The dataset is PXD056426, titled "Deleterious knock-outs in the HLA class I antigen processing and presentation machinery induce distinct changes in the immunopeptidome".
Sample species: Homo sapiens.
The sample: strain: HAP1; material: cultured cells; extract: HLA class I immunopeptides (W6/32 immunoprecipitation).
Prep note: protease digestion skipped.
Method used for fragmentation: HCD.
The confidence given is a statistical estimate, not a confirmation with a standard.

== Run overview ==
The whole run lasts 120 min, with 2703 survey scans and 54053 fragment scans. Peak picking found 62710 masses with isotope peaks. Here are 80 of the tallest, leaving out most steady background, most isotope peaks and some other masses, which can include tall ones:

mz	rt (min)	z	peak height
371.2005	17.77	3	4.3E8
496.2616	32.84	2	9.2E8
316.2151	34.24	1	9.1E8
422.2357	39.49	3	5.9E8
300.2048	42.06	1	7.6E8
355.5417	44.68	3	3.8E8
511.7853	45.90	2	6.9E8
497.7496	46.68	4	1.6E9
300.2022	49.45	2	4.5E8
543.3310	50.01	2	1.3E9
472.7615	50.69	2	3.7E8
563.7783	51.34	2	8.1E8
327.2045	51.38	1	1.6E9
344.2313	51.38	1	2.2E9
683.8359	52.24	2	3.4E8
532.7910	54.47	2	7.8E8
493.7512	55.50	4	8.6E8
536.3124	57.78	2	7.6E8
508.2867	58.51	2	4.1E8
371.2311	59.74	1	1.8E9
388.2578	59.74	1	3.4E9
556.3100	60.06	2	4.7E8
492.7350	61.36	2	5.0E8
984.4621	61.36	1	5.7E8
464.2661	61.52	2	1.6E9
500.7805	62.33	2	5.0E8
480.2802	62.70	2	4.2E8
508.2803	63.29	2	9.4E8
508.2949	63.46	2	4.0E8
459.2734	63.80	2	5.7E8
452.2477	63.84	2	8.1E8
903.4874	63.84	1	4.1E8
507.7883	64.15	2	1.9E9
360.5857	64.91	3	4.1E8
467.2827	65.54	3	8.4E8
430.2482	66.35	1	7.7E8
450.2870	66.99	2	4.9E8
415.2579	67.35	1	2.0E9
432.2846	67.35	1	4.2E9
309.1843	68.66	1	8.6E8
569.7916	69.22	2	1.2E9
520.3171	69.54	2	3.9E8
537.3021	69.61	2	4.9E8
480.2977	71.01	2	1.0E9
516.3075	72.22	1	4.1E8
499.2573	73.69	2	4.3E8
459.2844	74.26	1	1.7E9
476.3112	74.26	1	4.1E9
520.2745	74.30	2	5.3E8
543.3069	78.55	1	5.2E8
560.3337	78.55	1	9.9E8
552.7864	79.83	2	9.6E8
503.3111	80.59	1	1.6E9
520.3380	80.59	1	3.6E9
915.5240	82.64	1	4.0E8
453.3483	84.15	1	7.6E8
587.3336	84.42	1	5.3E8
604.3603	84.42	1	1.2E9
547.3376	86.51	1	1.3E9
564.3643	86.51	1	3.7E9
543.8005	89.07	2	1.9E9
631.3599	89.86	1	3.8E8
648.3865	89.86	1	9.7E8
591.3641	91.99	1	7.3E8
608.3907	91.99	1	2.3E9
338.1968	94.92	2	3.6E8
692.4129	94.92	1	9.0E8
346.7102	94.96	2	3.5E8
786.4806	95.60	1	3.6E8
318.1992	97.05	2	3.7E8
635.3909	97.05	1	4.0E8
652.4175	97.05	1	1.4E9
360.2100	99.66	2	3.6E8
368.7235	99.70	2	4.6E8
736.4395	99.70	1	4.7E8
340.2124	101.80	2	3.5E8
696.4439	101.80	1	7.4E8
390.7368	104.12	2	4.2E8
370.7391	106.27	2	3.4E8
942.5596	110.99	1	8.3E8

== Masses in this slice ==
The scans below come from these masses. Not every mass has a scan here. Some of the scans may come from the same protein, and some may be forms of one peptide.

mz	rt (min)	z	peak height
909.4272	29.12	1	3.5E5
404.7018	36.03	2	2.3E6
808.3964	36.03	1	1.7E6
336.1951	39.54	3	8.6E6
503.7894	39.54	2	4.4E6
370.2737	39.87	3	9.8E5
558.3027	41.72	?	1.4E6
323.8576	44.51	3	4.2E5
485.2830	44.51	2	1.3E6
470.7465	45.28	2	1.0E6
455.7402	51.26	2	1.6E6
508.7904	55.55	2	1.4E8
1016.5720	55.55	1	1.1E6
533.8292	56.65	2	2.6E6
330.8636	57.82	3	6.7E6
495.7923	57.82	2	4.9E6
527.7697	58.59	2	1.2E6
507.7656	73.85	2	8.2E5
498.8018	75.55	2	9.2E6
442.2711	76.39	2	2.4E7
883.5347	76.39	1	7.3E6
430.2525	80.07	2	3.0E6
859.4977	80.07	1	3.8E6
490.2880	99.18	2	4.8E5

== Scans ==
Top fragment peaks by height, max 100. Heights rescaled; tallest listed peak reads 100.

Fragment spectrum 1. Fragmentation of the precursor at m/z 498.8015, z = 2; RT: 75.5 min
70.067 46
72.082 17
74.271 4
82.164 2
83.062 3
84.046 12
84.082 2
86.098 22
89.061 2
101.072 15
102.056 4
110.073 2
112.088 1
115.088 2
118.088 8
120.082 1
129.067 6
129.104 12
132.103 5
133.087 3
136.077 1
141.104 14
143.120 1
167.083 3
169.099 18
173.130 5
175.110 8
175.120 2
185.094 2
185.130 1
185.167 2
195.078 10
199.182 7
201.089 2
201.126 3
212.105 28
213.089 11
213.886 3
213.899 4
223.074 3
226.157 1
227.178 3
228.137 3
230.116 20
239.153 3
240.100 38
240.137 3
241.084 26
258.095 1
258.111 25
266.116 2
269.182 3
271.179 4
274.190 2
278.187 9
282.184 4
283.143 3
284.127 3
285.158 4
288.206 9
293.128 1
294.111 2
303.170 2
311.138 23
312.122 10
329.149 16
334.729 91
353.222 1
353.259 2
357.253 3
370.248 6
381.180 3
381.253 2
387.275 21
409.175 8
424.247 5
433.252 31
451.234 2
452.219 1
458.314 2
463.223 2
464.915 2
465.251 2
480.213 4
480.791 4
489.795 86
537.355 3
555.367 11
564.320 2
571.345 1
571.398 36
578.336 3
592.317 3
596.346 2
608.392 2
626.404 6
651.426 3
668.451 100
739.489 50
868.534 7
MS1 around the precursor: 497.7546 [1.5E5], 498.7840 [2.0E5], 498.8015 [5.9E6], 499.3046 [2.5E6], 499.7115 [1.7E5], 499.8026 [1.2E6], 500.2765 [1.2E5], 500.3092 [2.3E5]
Candidate: QEAPALVRL
Confidence: very high
Peak identities:
70.067  P immonium
72.082  V immonium
84.046  E-H2O immonium
86.098  L/I immonium
101.072  a1
102.056  E immonium
112.088  R-NH3 immonium
132.103  y1
141.104  int. AP-CO
169.099  int. AP
185.130  int. AL
201.089  int. EA
230.116  a2
240.100  b2-H2O
240.137  int. APA
241.084  b2-NH3
258.111  b2
271.179  y2-NH3
282.184  int. PAL
288.206  y2
311.138  b3-H2O
312.122  b3-NH3
329.149  b3
334.729  y6++
353.222  int. APAL
370.248  y7++
381.253  int. PALV
387.275  y3
409.175  b4-NH3
424.247  b8-H2O++
433.252  b8++
480.213  b5-NH3
489.795  prec-H2O++
537.355  int. PALVR
571.398  y5
592.317  b6-H2O
651.426  y6-NH3
668.451  y6
739.489  y7
868.534  y8

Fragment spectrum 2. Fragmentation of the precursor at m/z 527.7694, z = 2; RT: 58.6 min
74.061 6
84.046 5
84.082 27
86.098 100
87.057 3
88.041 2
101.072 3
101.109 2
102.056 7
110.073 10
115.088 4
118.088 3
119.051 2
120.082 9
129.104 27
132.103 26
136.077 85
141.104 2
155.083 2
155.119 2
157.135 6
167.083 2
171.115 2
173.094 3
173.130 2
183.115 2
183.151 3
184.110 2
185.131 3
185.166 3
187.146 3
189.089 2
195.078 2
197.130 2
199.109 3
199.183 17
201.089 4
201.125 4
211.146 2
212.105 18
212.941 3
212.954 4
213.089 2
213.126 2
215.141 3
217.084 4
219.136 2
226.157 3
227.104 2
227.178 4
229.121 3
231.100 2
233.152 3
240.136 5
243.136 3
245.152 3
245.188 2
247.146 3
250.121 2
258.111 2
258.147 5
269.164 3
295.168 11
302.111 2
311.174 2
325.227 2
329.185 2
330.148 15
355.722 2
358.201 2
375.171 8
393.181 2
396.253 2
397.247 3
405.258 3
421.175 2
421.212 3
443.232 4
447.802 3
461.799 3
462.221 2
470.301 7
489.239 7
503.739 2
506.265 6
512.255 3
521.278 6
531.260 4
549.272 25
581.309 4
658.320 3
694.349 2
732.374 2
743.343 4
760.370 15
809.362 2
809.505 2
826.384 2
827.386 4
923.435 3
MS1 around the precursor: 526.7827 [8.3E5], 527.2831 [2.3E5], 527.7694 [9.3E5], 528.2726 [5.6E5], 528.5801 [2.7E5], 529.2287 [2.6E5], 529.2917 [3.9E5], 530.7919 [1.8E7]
Candidate: KEAGYPNYL
Confidence: very high
Peak identities:
84.046  E-H2O immonium
84.082  K-NH3 immonium
86.098  L/I immonium
87.057  N immonium
101.109  a1
102.056  E immonium
132.103  y1
136.077  Y immonium
173.094  int. EA-CO
184.110  int. PN-CO
201.089  int. EA
212.105  int. PN
240.136  b2-H2O
258.111  int. EAG
258.147  b2
295.168  y2
311.174  b3-H2O
329.185  b3
375.171  int. YPN
421.175  int. EAGY
462.221  b8++
489.239  y4-NH3
506.265  y4
521.278  a5
531.260  b5-H2O
549.272  b5
732.374  a7
743.343  b7-NH3
760.370  b7
923.435  b8

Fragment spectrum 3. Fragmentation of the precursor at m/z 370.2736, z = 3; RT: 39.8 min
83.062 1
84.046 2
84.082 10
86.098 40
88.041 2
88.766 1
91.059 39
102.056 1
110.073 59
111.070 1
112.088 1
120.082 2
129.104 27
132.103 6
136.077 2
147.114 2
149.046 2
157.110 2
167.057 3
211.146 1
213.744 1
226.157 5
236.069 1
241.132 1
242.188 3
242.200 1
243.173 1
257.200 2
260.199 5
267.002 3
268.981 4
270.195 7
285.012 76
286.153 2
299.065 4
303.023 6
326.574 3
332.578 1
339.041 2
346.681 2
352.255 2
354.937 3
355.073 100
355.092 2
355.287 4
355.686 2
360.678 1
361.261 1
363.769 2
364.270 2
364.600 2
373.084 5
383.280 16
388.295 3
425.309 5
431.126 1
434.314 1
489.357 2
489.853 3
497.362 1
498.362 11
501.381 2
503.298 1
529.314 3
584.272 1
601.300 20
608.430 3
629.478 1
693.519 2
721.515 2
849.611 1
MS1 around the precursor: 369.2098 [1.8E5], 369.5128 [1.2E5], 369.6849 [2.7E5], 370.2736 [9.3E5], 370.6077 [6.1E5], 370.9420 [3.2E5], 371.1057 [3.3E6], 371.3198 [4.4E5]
Candidate: RLLPKLKKI
Confidence: very high
Peak identities:
84.082  K-NH3 immonium
86.098  L/I immonium
112.088  R-NH3 immonium
132.103  y1
242.188  y2-H2O
242.200  a2
243.173  y2-NH3
260.199  y2
270.195  b2
352.255  b6-H2O++
355.287  a3
361.261  b6++
363.769  y6++
364.270  prec-H2O+++
364.600  prec-NH3+++
383.280  b3
388.295  y3
425.309  b7++
489.357  b8++
489.853  b8++ isotope
501.381  y4
608.430  b5
629.478  y5
693.519  a6
721.515  b6
849.611  b7

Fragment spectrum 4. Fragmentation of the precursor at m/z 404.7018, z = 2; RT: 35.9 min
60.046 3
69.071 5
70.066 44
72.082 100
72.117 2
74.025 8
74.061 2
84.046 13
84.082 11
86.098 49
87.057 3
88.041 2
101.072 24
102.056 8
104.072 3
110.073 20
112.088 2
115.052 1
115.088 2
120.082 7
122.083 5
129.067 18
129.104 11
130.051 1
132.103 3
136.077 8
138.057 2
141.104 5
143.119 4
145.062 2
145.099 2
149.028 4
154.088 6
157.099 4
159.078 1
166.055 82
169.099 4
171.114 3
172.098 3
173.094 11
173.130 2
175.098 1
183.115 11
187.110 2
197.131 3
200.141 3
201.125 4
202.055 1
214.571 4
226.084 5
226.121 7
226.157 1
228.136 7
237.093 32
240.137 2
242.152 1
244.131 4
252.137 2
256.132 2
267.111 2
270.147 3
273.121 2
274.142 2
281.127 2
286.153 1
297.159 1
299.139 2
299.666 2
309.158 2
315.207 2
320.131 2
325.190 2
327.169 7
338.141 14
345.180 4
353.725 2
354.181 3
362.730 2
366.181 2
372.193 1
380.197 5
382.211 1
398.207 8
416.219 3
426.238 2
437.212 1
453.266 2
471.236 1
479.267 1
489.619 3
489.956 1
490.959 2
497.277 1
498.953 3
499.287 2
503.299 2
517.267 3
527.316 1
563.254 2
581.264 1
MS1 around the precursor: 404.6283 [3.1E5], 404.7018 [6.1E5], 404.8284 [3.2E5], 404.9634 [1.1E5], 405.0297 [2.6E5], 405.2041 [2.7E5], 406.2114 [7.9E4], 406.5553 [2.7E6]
Candidate: GAVGSVTAM(ox)
Confidence: very high
Peak identities:
60.046  S immonium
72.082  V immonium
74.061  T immonium
101.072  a2
102.056  y1-CH4SO
129.067  b2
129.104  int. VG-CO
143.119  int. AV-CO
145.062  int. GS
157.099  int. VG
166.055  y1
169.099  int. SV-H2O
171.114  int. AV
173.094  y2-CH4SO
173.130  int. VT-CO
183.115  int. VT-H2O
187.110  int. SV
200.141  a3
201.125  int. VT
226.121  int. VGS-H2O
228.136  b3
237.093  y2
244.131  int. VGS
274.142  y3-CH4SO
320.131  y3-H2O
338.141  y3
345.180  int. GSVT
354.181  b5-H2O
372.193  b5
437.212  y4
517.267  y6-CH4SO
563.254  y6-H2O
581.264  y6

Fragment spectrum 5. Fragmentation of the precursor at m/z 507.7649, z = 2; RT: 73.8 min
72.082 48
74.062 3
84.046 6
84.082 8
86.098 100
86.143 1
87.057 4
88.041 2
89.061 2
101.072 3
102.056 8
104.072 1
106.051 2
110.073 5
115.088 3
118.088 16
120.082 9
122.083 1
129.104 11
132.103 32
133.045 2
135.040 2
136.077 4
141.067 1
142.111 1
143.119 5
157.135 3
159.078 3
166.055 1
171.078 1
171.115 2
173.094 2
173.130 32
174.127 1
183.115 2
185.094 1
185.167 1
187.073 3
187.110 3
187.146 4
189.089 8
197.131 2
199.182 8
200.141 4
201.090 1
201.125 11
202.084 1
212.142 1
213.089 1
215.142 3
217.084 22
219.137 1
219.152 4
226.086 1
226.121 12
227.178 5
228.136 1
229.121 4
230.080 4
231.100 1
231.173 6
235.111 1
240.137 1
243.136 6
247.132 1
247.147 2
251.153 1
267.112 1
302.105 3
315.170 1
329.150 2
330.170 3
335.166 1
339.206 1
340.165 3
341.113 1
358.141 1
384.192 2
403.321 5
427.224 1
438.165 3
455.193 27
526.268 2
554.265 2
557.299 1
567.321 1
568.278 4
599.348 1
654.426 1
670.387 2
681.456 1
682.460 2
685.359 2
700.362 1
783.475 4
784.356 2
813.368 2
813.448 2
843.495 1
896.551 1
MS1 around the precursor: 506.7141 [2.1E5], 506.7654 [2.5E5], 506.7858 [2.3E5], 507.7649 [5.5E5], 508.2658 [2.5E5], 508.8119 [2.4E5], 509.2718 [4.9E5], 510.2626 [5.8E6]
Candidate: SELPQNDVL
Confidence: very high
Peak identities:
72.082  V immonium
84.046  E-H2O immonium
86.098  L/I immonium
87.057  N immonium
88.041  D immonium
101.072  Q immonium
102.056  E immonium
132.103  y1
189.089  a2
202.084  int. ND-CO
215.142  int. EL-CO
217.084  b2
226.121  int. PQ
230.080  int. ND
231.173  y2
243.136  int. EL
329.150  int. NDV
330.170  b3
339.206  int. LPQ
340.165  int. PQN
358.141  int. QND
427.224  b4
455.193  int. PQND
554.265  int. PQNDV
685.359  y6
784.356  b7

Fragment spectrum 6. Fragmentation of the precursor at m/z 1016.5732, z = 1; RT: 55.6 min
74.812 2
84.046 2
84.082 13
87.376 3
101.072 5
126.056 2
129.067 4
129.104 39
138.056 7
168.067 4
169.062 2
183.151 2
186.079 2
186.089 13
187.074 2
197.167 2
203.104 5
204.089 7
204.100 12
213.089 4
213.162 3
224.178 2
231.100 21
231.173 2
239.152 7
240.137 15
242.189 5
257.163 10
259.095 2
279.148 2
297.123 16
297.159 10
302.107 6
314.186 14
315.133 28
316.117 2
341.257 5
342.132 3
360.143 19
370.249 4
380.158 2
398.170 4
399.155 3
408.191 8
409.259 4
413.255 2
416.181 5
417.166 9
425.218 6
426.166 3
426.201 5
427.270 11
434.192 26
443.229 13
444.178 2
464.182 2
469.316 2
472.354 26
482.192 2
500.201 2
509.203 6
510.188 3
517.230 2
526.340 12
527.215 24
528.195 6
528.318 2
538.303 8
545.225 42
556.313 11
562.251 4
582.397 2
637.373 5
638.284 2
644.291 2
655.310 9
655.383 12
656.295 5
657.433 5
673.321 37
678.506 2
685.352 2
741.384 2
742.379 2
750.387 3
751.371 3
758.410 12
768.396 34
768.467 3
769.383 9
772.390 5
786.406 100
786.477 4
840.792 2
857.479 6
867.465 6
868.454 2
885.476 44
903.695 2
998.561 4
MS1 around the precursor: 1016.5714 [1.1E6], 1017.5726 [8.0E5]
Candidate: TEEGQKIVL
Confidence: very high
Peak identities:
84.046  E-H2O immonium
84.082  K-NH3 immonium
101.072  Q immonium
169.062  int. EG-H2O
186.089  int. GQ
187.074  int. EG
203.104  a2
213.162  y2-H2O
231.100  b2
231.173  y2
242.189  int. KI
257.163  int. QK
259.095  int. EE
297.123  int. EGQ-H2O
314.186  int. GQK
315.133  int. EGQ
316.117  int. EEG
341.257  int. KIV
360.143  b3
370.249  int. QKI
399.155  b4-H2O
417.166  b4
427.270  int. GQKI
443.229  int. EGQK
444.178  int. EEGQ
469.316  int. QKIV
472.354  y4
517.230  a5
527.215  b5-H2O
528.195  b5-NH3
545.225  b5
655.310  b6-H2O
656.295  b6-NH3
657.433  y6
673.321  b6
758.410  a7
768.396  b7-H2O
768.467  y7-H2O
769.383  b7-NH3
786.406  b7
786.477  y7
857.479  a8
867.465  b8-H2O
868.454  b8-NH3
885.476  b8
998.561  prec-H2O

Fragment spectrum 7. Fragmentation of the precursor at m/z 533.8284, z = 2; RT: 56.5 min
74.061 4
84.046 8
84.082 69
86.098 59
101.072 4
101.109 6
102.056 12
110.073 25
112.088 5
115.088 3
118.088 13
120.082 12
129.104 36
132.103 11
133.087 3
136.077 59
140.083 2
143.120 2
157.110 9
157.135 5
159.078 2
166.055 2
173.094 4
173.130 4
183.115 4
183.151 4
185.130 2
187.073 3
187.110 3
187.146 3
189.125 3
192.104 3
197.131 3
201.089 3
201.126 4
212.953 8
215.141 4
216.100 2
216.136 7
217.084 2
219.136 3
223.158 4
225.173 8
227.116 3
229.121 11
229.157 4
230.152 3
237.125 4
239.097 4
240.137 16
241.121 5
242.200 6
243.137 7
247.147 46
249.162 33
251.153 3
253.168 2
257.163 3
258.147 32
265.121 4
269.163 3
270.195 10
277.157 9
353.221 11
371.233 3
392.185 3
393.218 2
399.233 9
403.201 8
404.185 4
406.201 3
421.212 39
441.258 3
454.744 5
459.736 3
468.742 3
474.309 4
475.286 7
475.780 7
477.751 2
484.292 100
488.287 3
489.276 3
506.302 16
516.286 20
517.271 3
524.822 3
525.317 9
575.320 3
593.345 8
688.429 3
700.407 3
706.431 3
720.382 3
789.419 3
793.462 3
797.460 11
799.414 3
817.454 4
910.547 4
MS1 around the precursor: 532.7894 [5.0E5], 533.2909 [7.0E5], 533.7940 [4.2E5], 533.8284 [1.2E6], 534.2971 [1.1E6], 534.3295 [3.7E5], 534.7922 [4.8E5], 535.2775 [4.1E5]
Candidate: RLPPELSRV
Confidence: very high
Peak identities:
84.046  E-H2O immonium
86.098  L/I immonium
102.056  E immonium
112.088  R-NH3 immonium
118.088  y1
242.200  a2
253.168  b2-NH3
257.163  y2-NH3
270.195  b2
399.233  y7++
474.309  y4
475.286  b8++
475.780  b8++ isotope
524.822  prec-H2O++
525.317  prec-NH3++
593.345  b5
688.429  b6-H2O
700.407  y6
706.431  b6
793.462  b7
797.460  y7
910.547  y8

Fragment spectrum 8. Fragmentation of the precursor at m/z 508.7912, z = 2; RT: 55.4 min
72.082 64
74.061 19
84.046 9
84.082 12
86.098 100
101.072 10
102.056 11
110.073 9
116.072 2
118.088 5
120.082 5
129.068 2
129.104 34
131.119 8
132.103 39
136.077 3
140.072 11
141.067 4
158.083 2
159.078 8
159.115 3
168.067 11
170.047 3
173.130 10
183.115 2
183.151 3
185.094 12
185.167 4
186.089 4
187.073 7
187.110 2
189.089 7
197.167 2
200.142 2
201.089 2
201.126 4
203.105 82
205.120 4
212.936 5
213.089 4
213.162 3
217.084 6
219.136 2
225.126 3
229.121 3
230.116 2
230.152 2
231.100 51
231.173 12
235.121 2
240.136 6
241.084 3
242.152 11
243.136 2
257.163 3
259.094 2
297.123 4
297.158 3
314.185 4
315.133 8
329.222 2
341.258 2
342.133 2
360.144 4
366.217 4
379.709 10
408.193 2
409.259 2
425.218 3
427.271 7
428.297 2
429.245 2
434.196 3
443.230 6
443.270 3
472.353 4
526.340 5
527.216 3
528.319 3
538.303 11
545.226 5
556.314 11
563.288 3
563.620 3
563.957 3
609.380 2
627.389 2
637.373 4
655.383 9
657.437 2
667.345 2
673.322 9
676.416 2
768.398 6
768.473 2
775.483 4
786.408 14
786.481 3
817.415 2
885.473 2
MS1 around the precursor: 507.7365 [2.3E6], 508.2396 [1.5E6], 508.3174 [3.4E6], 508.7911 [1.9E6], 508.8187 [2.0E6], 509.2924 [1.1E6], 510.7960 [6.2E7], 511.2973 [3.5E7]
The same neutral mass as scan 6, at another charge and at about the same time. The peaks in common include scan 6's b5, b6, b7, b8, y2, y4, y6 and y7.
Candidate: TEEGQKIVL
Confidence: very high
Peak identities:
72.082  V immonium
74.061  a1
84.046  E-H2O immonium
84.082  K-NH3 immonium
86.098  L/I immonium
101.072  Q immonium
102.056  E immonium
132.103  y1
159.078  int. EG-CO
186.089  int. GQ
187.073  int. EG
203.105  a2
213.089  b2-H2O
213.162  y2-H2O
231.100  b2
231.173  y2
241.084  int. EE-H2O
257.163  int. QK
259.094  int. EE
297.123  int. EGQ-H2O
314.185  int. GQK
315.133  int. EGQ
329.222  y6++
341.258  int. KIV
342.133  b3-H2O
360.144  b3
427.271  int. GQKI
443.230  int. EGQK
472.353  y4
527.216  b5-H2O
545.226  b5
657.437  y6
673.322  b6
768.398  b7-H2O
768.473  y7-H2O
786.408  b7
786.481  y7
885.473  b8

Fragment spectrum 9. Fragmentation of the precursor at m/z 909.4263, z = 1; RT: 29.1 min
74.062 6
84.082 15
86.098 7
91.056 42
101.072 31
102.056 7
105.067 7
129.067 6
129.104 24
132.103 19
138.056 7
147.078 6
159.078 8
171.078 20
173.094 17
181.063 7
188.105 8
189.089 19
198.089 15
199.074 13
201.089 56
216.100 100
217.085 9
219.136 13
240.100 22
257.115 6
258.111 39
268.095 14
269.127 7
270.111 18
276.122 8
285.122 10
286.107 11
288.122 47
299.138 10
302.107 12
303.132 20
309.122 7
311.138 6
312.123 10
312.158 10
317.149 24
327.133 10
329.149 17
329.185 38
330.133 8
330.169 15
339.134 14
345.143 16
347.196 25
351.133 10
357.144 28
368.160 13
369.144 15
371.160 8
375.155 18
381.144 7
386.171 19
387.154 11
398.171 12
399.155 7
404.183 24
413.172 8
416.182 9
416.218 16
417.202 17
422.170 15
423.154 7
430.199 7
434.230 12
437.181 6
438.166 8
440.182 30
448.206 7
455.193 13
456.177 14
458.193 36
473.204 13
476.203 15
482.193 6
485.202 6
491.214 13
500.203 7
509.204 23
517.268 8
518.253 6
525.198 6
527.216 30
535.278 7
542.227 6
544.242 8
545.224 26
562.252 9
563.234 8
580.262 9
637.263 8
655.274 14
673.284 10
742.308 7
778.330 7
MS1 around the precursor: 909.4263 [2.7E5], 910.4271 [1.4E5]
Candidate: AESSTSQSL
Confidence: high
Peak identities:
74.062  T immonium
86.098  L/I immonium
101.072  Q immonium
102.056  E immonium
132.103  y1
173.094  a2
201.089  b2
219.136  y2
258.111  int. SST-H2O
276.122  int. SST
285.122  int. SQS-H2O
288.122  b3
299.138  int. TSQ-H2O
303.132  int. SQS
317.149  int. TSQ
329.185  y3-H2O
347.196  y3
357.144  b4-H2O
375.155  b4
404.183  int. STSQ
416.218  y4-H2O
417.202  y4-NH3
434.230  y4
448.206  a5
458.193  b5-H2O
476.203  b5
517.268  y5-H2O
518.253  y5-NH3
535.278  y5
545.224  b6-H2O
563.234  b6
673.284  b7-H2O
778.330  b8

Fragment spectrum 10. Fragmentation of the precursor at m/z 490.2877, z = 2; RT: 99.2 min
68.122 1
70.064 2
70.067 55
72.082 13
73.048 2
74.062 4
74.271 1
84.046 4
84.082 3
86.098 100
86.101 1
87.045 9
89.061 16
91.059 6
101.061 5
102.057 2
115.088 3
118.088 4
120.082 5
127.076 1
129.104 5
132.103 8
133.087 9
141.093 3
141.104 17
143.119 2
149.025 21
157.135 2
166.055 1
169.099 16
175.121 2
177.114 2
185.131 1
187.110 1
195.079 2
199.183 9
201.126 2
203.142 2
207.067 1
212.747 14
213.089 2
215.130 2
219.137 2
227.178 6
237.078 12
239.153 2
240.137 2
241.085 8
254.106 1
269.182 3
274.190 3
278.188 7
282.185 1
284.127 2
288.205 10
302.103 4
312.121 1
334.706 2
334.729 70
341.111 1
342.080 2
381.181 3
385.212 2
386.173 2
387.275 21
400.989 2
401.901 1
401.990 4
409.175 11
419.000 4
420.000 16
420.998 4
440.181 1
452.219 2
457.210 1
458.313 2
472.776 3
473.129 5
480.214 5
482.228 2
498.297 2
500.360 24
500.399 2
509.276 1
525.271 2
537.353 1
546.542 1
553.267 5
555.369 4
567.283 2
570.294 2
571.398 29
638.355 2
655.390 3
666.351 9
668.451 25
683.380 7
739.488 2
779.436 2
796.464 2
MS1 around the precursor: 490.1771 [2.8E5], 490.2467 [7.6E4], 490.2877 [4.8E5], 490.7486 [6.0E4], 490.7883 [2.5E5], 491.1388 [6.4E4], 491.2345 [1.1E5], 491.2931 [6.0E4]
Compared with scan 1, the neutral mass is about 17.03 Da lighter. Recurring here: that scan's y1, y2, y3, y5, y6, y6++ and y7. Moved by the same mass: that scan's b2 to 241.085, b3 to 312.121.
Candidate: (pyro)-QEAPALVRL
Confidence: very high
Peak identities:
70.064  P immonium
72.082  V immonium
84.046  a1
86.098  L/I immonium
102.057  E immonium
132.103  y1
141.104  int. AP-CO
157.135  int. AL-CO
169.099  int. AP
185.131  int. AL
213.089  a2
240.137  int. APA
241.085  b2
282.185  int. PAL
284.127  a3
288.205  y2
312.121  b3
334.729  y6++
381.181  a4
387.275  y3
409.175  b4
452.219  a5
480.214  b5
500.360  y4
537.353  int. PALVR
571.398  y5
668.451  y6
739.488  y7

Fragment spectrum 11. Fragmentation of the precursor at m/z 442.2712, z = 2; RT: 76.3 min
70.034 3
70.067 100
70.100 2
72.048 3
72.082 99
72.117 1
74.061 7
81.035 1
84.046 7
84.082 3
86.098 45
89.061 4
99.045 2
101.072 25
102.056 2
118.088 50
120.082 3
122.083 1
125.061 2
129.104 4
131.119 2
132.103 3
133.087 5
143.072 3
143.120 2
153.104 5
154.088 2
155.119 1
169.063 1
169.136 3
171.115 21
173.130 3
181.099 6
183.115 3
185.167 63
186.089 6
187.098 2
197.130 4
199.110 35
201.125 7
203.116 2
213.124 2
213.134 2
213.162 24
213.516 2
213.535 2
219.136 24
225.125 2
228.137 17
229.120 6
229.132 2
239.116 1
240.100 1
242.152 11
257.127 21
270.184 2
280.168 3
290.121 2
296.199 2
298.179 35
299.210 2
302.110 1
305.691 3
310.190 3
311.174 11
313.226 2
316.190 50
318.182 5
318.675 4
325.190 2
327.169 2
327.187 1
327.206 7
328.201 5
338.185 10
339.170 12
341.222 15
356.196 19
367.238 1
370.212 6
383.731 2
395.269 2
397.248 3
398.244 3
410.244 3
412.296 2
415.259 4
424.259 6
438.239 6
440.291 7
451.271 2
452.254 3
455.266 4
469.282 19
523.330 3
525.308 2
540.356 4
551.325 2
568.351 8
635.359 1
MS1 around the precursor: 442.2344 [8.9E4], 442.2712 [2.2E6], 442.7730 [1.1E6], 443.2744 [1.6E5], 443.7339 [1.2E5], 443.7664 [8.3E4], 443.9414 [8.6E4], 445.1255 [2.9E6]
Candidate: VLQGAVPTV
Confidence: high
Peak identities:
70.067  P immonium
72.082  V immonium
74.061  T immonium
84.046  Q-NH3 immonium
86.098  L/I immonium
101.072  Q immonium
118.088  y1
143.120  int. AV-CO
169.136  int. VP-CO
171.115  int. AV
181.099  int. PT-H2O
185.167  a2
186.089  int. QG
197.130  int. VP
199.110  int. PT
201.125  y2-H2O
213.162  b2
219.136  y2
228.137  int. GAV
242.152  int. LQ
257.127  int. QGA
298.179  y3-H2O
313.226  a3
316.190  y3
325.190  int. GAVP
341.222  b3
356.196  int. QGAV
370.212  int. LQGA
397.248  y4-H2O
398.244  b4
415.259  y4
451.271  b5-H2O
452.254  b5-NH3
469.282  b5
525.308  y6-H2O
540.356  a6
551.325  b6-NH3
568.351  b6

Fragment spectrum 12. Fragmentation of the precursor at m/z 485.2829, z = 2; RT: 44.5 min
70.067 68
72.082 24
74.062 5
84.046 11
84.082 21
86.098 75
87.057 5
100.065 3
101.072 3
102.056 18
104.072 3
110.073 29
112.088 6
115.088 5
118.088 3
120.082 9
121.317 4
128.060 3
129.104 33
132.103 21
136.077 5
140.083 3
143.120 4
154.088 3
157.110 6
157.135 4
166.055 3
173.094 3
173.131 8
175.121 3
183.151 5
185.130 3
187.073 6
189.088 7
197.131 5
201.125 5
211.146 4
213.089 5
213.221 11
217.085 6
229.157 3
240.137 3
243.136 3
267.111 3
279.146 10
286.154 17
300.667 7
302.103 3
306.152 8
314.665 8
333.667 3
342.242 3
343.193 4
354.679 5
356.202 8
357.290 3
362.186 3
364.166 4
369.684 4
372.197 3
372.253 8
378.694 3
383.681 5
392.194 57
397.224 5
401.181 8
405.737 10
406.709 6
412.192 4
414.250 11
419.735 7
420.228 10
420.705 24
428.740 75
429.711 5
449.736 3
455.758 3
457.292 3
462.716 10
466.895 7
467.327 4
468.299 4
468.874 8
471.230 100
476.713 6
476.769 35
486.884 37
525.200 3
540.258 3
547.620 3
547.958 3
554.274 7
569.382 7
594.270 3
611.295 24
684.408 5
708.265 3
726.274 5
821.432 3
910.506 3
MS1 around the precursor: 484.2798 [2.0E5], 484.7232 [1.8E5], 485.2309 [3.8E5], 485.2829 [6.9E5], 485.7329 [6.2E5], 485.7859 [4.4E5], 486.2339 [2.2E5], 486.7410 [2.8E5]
Candidate: REDRAPLL
Confidence: very high
Peak identities:
70.067  P immonium
84.046  E-H2O immonium
86.098  L/I immonium
102.056  E immonium
112.088  R-NH3 immonium
132.103  y1
279.146  b4++
286.154  b2
306.152  b5-NH3++
314.665  b5++
342.242  y3
354.679  b6-NH3++
401.181  b3
419.735  b7++
476.769  prec-NH3++
540.258  b4-NH3
569.382  y5
611.295  b5-NH3
684.408  y6
821.432  b7-NH3

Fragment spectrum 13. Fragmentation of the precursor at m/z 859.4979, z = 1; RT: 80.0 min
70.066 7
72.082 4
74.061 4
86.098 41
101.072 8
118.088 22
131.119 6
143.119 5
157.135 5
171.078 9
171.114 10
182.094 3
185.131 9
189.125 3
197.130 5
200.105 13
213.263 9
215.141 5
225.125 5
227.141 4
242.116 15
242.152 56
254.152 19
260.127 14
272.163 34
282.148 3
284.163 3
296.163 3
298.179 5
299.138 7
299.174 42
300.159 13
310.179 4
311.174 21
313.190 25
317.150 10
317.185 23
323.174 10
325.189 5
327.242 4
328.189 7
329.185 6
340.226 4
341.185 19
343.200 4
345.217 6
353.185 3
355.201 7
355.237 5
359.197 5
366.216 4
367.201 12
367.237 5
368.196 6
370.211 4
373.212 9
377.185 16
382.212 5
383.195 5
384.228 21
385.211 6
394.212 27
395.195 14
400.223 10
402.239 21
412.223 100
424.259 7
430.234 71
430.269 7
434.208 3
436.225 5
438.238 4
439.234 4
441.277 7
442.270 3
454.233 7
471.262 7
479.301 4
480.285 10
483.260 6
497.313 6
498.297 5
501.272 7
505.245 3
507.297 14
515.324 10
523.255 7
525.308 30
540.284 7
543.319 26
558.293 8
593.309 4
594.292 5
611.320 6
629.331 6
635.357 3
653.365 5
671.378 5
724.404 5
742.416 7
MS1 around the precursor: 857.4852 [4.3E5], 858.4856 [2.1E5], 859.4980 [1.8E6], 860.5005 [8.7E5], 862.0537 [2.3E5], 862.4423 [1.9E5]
Candidate: GLTSAIQAV
Confidence: very high
Peak identities:
72.082  V immonium
74.061  T immonium
86.098  L/I immonium
101.072  Q immonium
118.088  y1
143.119  a2
171.114  b2
189.125  y2
242.116  int. TSA-H2O
260.127  int. TSA
272.163  b3
299.174  y3-H2O
313.190  int. AIQ
317.185  y3
341.185  b4-H2O
359.197  b4
373.212  int. LTSA
384.228  int. AIQA
400.223  int. SAIQ
402.239  a5
412.223  b5-H2O
430.234  b5
430.269  y4
515.324  a6
525.308  b6-H2O
543.319  b6
653.365  b7-H2O
671.378  b7
724.404  b8-H2O
742.416  b8

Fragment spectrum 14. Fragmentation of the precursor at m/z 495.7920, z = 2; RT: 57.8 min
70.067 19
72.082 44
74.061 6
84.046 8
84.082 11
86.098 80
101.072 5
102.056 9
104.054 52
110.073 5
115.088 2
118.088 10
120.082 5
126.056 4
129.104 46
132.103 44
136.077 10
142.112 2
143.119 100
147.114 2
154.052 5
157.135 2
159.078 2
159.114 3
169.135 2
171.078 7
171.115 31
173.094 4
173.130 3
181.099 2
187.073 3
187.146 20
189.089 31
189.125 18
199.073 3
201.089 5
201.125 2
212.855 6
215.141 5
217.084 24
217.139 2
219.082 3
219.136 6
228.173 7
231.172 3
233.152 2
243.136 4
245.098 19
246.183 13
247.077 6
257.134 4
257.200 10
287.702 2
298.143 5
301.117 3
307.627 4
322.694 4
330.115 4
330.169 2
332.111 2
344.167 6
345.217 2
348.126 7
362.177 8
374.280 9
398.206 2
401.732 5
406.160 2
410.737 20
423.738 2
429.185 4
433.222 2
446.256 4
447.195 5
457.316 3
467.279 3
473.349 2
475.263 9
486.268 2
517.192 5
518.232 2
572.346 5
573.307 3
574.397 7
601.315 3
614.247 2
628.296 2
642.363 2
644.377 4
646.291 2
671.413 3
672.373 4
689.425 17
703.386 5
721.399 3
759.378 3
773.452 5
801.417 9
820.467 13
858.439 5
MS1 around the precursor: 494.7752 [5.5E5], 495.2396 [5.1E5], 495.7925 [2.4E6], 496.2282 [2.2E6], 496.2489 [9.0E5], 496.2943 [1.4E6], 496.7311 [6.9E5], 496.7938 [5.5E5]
Candidate: GLMDTVKKV
Confidence: very high
Peak identities:
72.082  V immonium
74.061  T immonium
84.082  K-NH3 immonium
86.098  L/I immonium
104.054  M immonium
118.088  y1
143.119  a2
171.115  b2
173.130  int. TV-CO
201.125  int. TV
219.082  int. MD-CO
228.173  y2-H2O
246.183  y2
247.077  int. MD
257.200  int. KK
287.702  y5++
330.115  int. MDT-H2O
345.217  y6++
348.126  int. MDT
374.280  y3
401.732  y7-H2O++
410.737  y7++
447.195  int. MDTV
457.316  int. TVKK
467.279  y8++
473.349  y4
518.232  b5
574.397  y5
671.413  y6-H2O
689.425  y6
820.467  y7
Probably mixed in: SEDGQPM(ox)VL [z=2] - y1 132.103, b2 217.084, y2 231.172, b3 332.111, y4 475.263, b5 517.192, b6 614.247

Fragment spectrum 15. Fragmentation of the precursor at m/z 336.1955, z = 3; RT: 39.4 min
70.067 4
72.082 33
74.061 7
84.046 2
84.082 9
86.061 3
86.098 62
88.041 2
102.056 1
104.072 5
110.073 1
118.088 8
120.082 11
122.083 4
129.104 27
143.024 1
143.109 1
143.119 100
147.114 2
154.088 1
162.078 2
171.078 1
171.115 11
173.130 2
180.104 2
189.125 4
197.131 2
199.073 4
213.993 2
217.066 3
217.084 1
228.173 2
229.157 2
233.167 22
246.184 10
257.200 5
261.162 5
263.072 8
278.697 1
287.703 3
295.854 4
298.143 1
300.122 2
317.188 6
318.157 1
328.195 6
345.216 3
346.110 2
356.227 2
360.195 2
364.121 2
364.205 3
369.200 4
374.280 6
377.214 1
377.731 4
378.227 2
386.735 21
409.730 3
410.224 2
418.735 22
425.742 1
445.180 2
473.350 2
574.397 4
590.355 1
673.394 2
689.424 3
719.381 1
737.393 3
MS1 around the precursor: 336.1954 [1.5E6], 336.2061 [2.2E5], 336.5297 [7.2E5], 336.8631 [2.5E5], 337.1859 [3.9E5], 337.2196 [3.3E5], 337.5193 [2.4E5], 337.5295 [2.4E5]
Compared with scan 14, this peptide measures about 16.00 Da heavier. Shared peaks include that scan's y1, y2, y3, y4, y5, y5++, y6 and y6++. Moved by the same mass, divided by the ion's charge: that scan's y7++ to 418.735.
Candidate: GLM(ox)DTVKKV
Confidence: very high
Peak identities:
72.082  V immonium
74.061  T immonium
84.082  K-NH3 immonium
86.098  L/I immonium
88.041  D immonium
118.088  y1
143.119  a2
171.115  b2
199.073  int. DT-H2O
217.084  int. DT
228.173  y2-H2O
229.157  y2-NH3
246.184  y2
257.200  int. KK
263.072  int. M(ox)D
278.697  y5-H2O++
287.703  y5++
317.188  y8+++
345.216  y6++
346.110  int. M(ox)DT-H2O
364.121  int. M(ox)DT
374.280  y3
386.735  y7-CH4SO++
409.730  y7-H2O++
410.224  y7-NH3++
418.735  y7++
473.350  y4
574.397  y5
689.424  y6

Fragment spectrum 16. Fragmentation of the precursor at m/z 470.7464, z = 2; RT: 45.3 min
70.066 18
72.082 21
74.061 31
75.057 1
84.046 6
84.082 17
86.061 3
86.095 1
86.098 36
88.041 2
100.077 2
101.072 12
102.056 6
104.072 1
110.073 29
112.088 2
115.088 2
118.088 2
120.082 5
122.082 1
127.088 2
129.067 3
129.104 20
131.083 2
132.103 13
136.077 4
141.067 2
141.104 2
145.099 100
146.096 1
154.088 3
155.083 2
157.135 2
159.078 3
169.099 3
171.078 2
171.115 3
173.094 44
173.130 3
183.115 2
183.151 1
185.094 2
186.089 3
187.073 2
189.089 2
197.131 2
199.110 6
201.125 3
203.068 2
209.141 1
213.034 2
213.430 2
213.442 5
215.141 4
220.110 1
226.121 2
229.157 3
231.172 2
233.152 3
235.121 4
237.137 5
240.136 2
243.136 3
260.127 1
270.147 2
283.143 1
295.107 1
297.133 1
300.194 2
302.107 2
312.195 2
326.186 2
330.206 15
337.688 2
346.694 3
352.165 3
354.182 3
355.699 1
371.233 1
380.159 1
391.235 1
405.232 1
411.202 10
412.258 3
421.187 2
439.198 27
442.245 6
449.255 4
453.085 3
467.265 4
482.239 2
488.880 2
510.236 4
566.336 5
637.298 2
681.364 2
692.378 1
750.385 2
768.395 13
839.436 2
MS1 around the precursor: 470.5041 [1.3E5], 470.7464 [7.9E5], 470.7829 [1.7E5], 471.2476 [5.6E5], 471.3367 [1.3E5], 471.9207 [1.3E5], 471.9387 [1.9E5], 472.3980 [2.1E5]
Candidate: TASDVHPTL
Confidence: very high
Peak identities:
70.066  P immonium
72.082  V immonium
74.061  a1
86.098  L/I immonium
88.041  D immonium
110.073  H immonium
131.083  int. AS-CO
132.103  y1
141.067  int. AS-H2O
145.099  a2
155.083  b2-H2O
159.078  int. AS
171.115  int. PT-CO
173.094  b2
199.110  int. PT
203.068  int. SD
209.141  int. VH-CO
215.141  y2-H2O
233.152  y2
235.121  int. HP
237.137  int. VH
260.127  b3
312.195  y3-H2O
330.206  y3
352.165  int. DVH
439.198  int. SDVH
449.255  y4-H2O
467.265  y4
566.336  y5
681.364  y6
750.385  y7-H2O
768.395  y7
839.436  y8

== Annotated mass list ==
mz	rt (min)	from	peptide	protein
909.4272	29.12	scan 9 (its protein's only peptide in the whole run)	AESSTSQSL	NUP153 (rests on one peptide)
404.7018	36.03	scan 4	GAVGSVTAM(ox)	SLC25A17
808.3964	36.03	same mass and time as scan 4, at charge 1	GAVGSVTAM(ox)	SLC25A17
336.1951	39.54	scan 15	GLM(ox)DTVKKV	GMEB1
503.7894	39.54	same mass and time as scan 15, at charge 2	GLM(ox)DTVKKV	GMEB1
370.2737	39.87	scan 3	RLLPKLKKI	MIS18BP1
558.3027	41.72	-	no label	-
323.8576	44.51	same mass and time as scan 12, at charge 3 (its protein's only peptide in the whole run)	REDRAPLL	OAZ2 (rests on one peptide)
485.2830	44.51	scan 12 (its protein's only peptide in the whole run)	REDRAPLL	OAZ2 (rests on one peptide)
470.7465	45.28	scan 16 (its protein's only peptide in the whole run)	TASDVHPTL	UCP1 (rests on one peptide)
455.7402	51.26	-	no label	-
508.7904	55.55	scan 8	TEEGQKIVL	CRYZ
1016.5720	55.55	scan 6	TEEGQKIVL	CRYZ
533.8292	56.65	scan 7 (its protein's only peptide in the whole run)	RLPPELSRV	CRLF1 (rests on one peptide)
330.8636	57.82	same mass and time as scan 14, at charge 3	GLMDTVKKV	GMEB1
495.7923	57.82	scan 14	GLMDTVKKV	GMEB1
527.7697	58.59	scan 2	KEAGYPNYL	MIS18BP1
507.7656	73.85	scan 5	SELPQNDVL	TASOR2
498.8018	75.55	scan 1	QEAPALVRL	AP5B1
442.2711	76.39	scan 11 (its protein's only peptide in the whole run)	VLQGAVPTV	ZMYM4 (rests on one peptide)
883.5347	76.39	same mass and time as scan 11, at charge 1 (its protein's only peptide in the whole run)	VLQGAVPTV	ZMYM4 (rests on one peptide)
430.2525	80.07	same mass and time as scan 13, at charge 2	GLTSAIQAV	GMEB1
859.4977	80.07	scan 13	GLTSAIQAV	GMEB1
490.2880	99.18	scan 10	(pyro)-QEAPALVRL	AP5B1

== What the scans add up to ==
- Scans 2 and 3: 2 peptides of Mis18-binding protein 1 (MIS18BP1, Q6P0N0). These scans cover residues 447-455 and 746-754 of its 1132 residues.
- Scans 13, 14 and 15: 2 peptides of Glucocorticoid modulatory element-binding protein 1 (GMEB1, Q9Y692). These scans cover residues 312-320 and 503-511 of its 573 residues.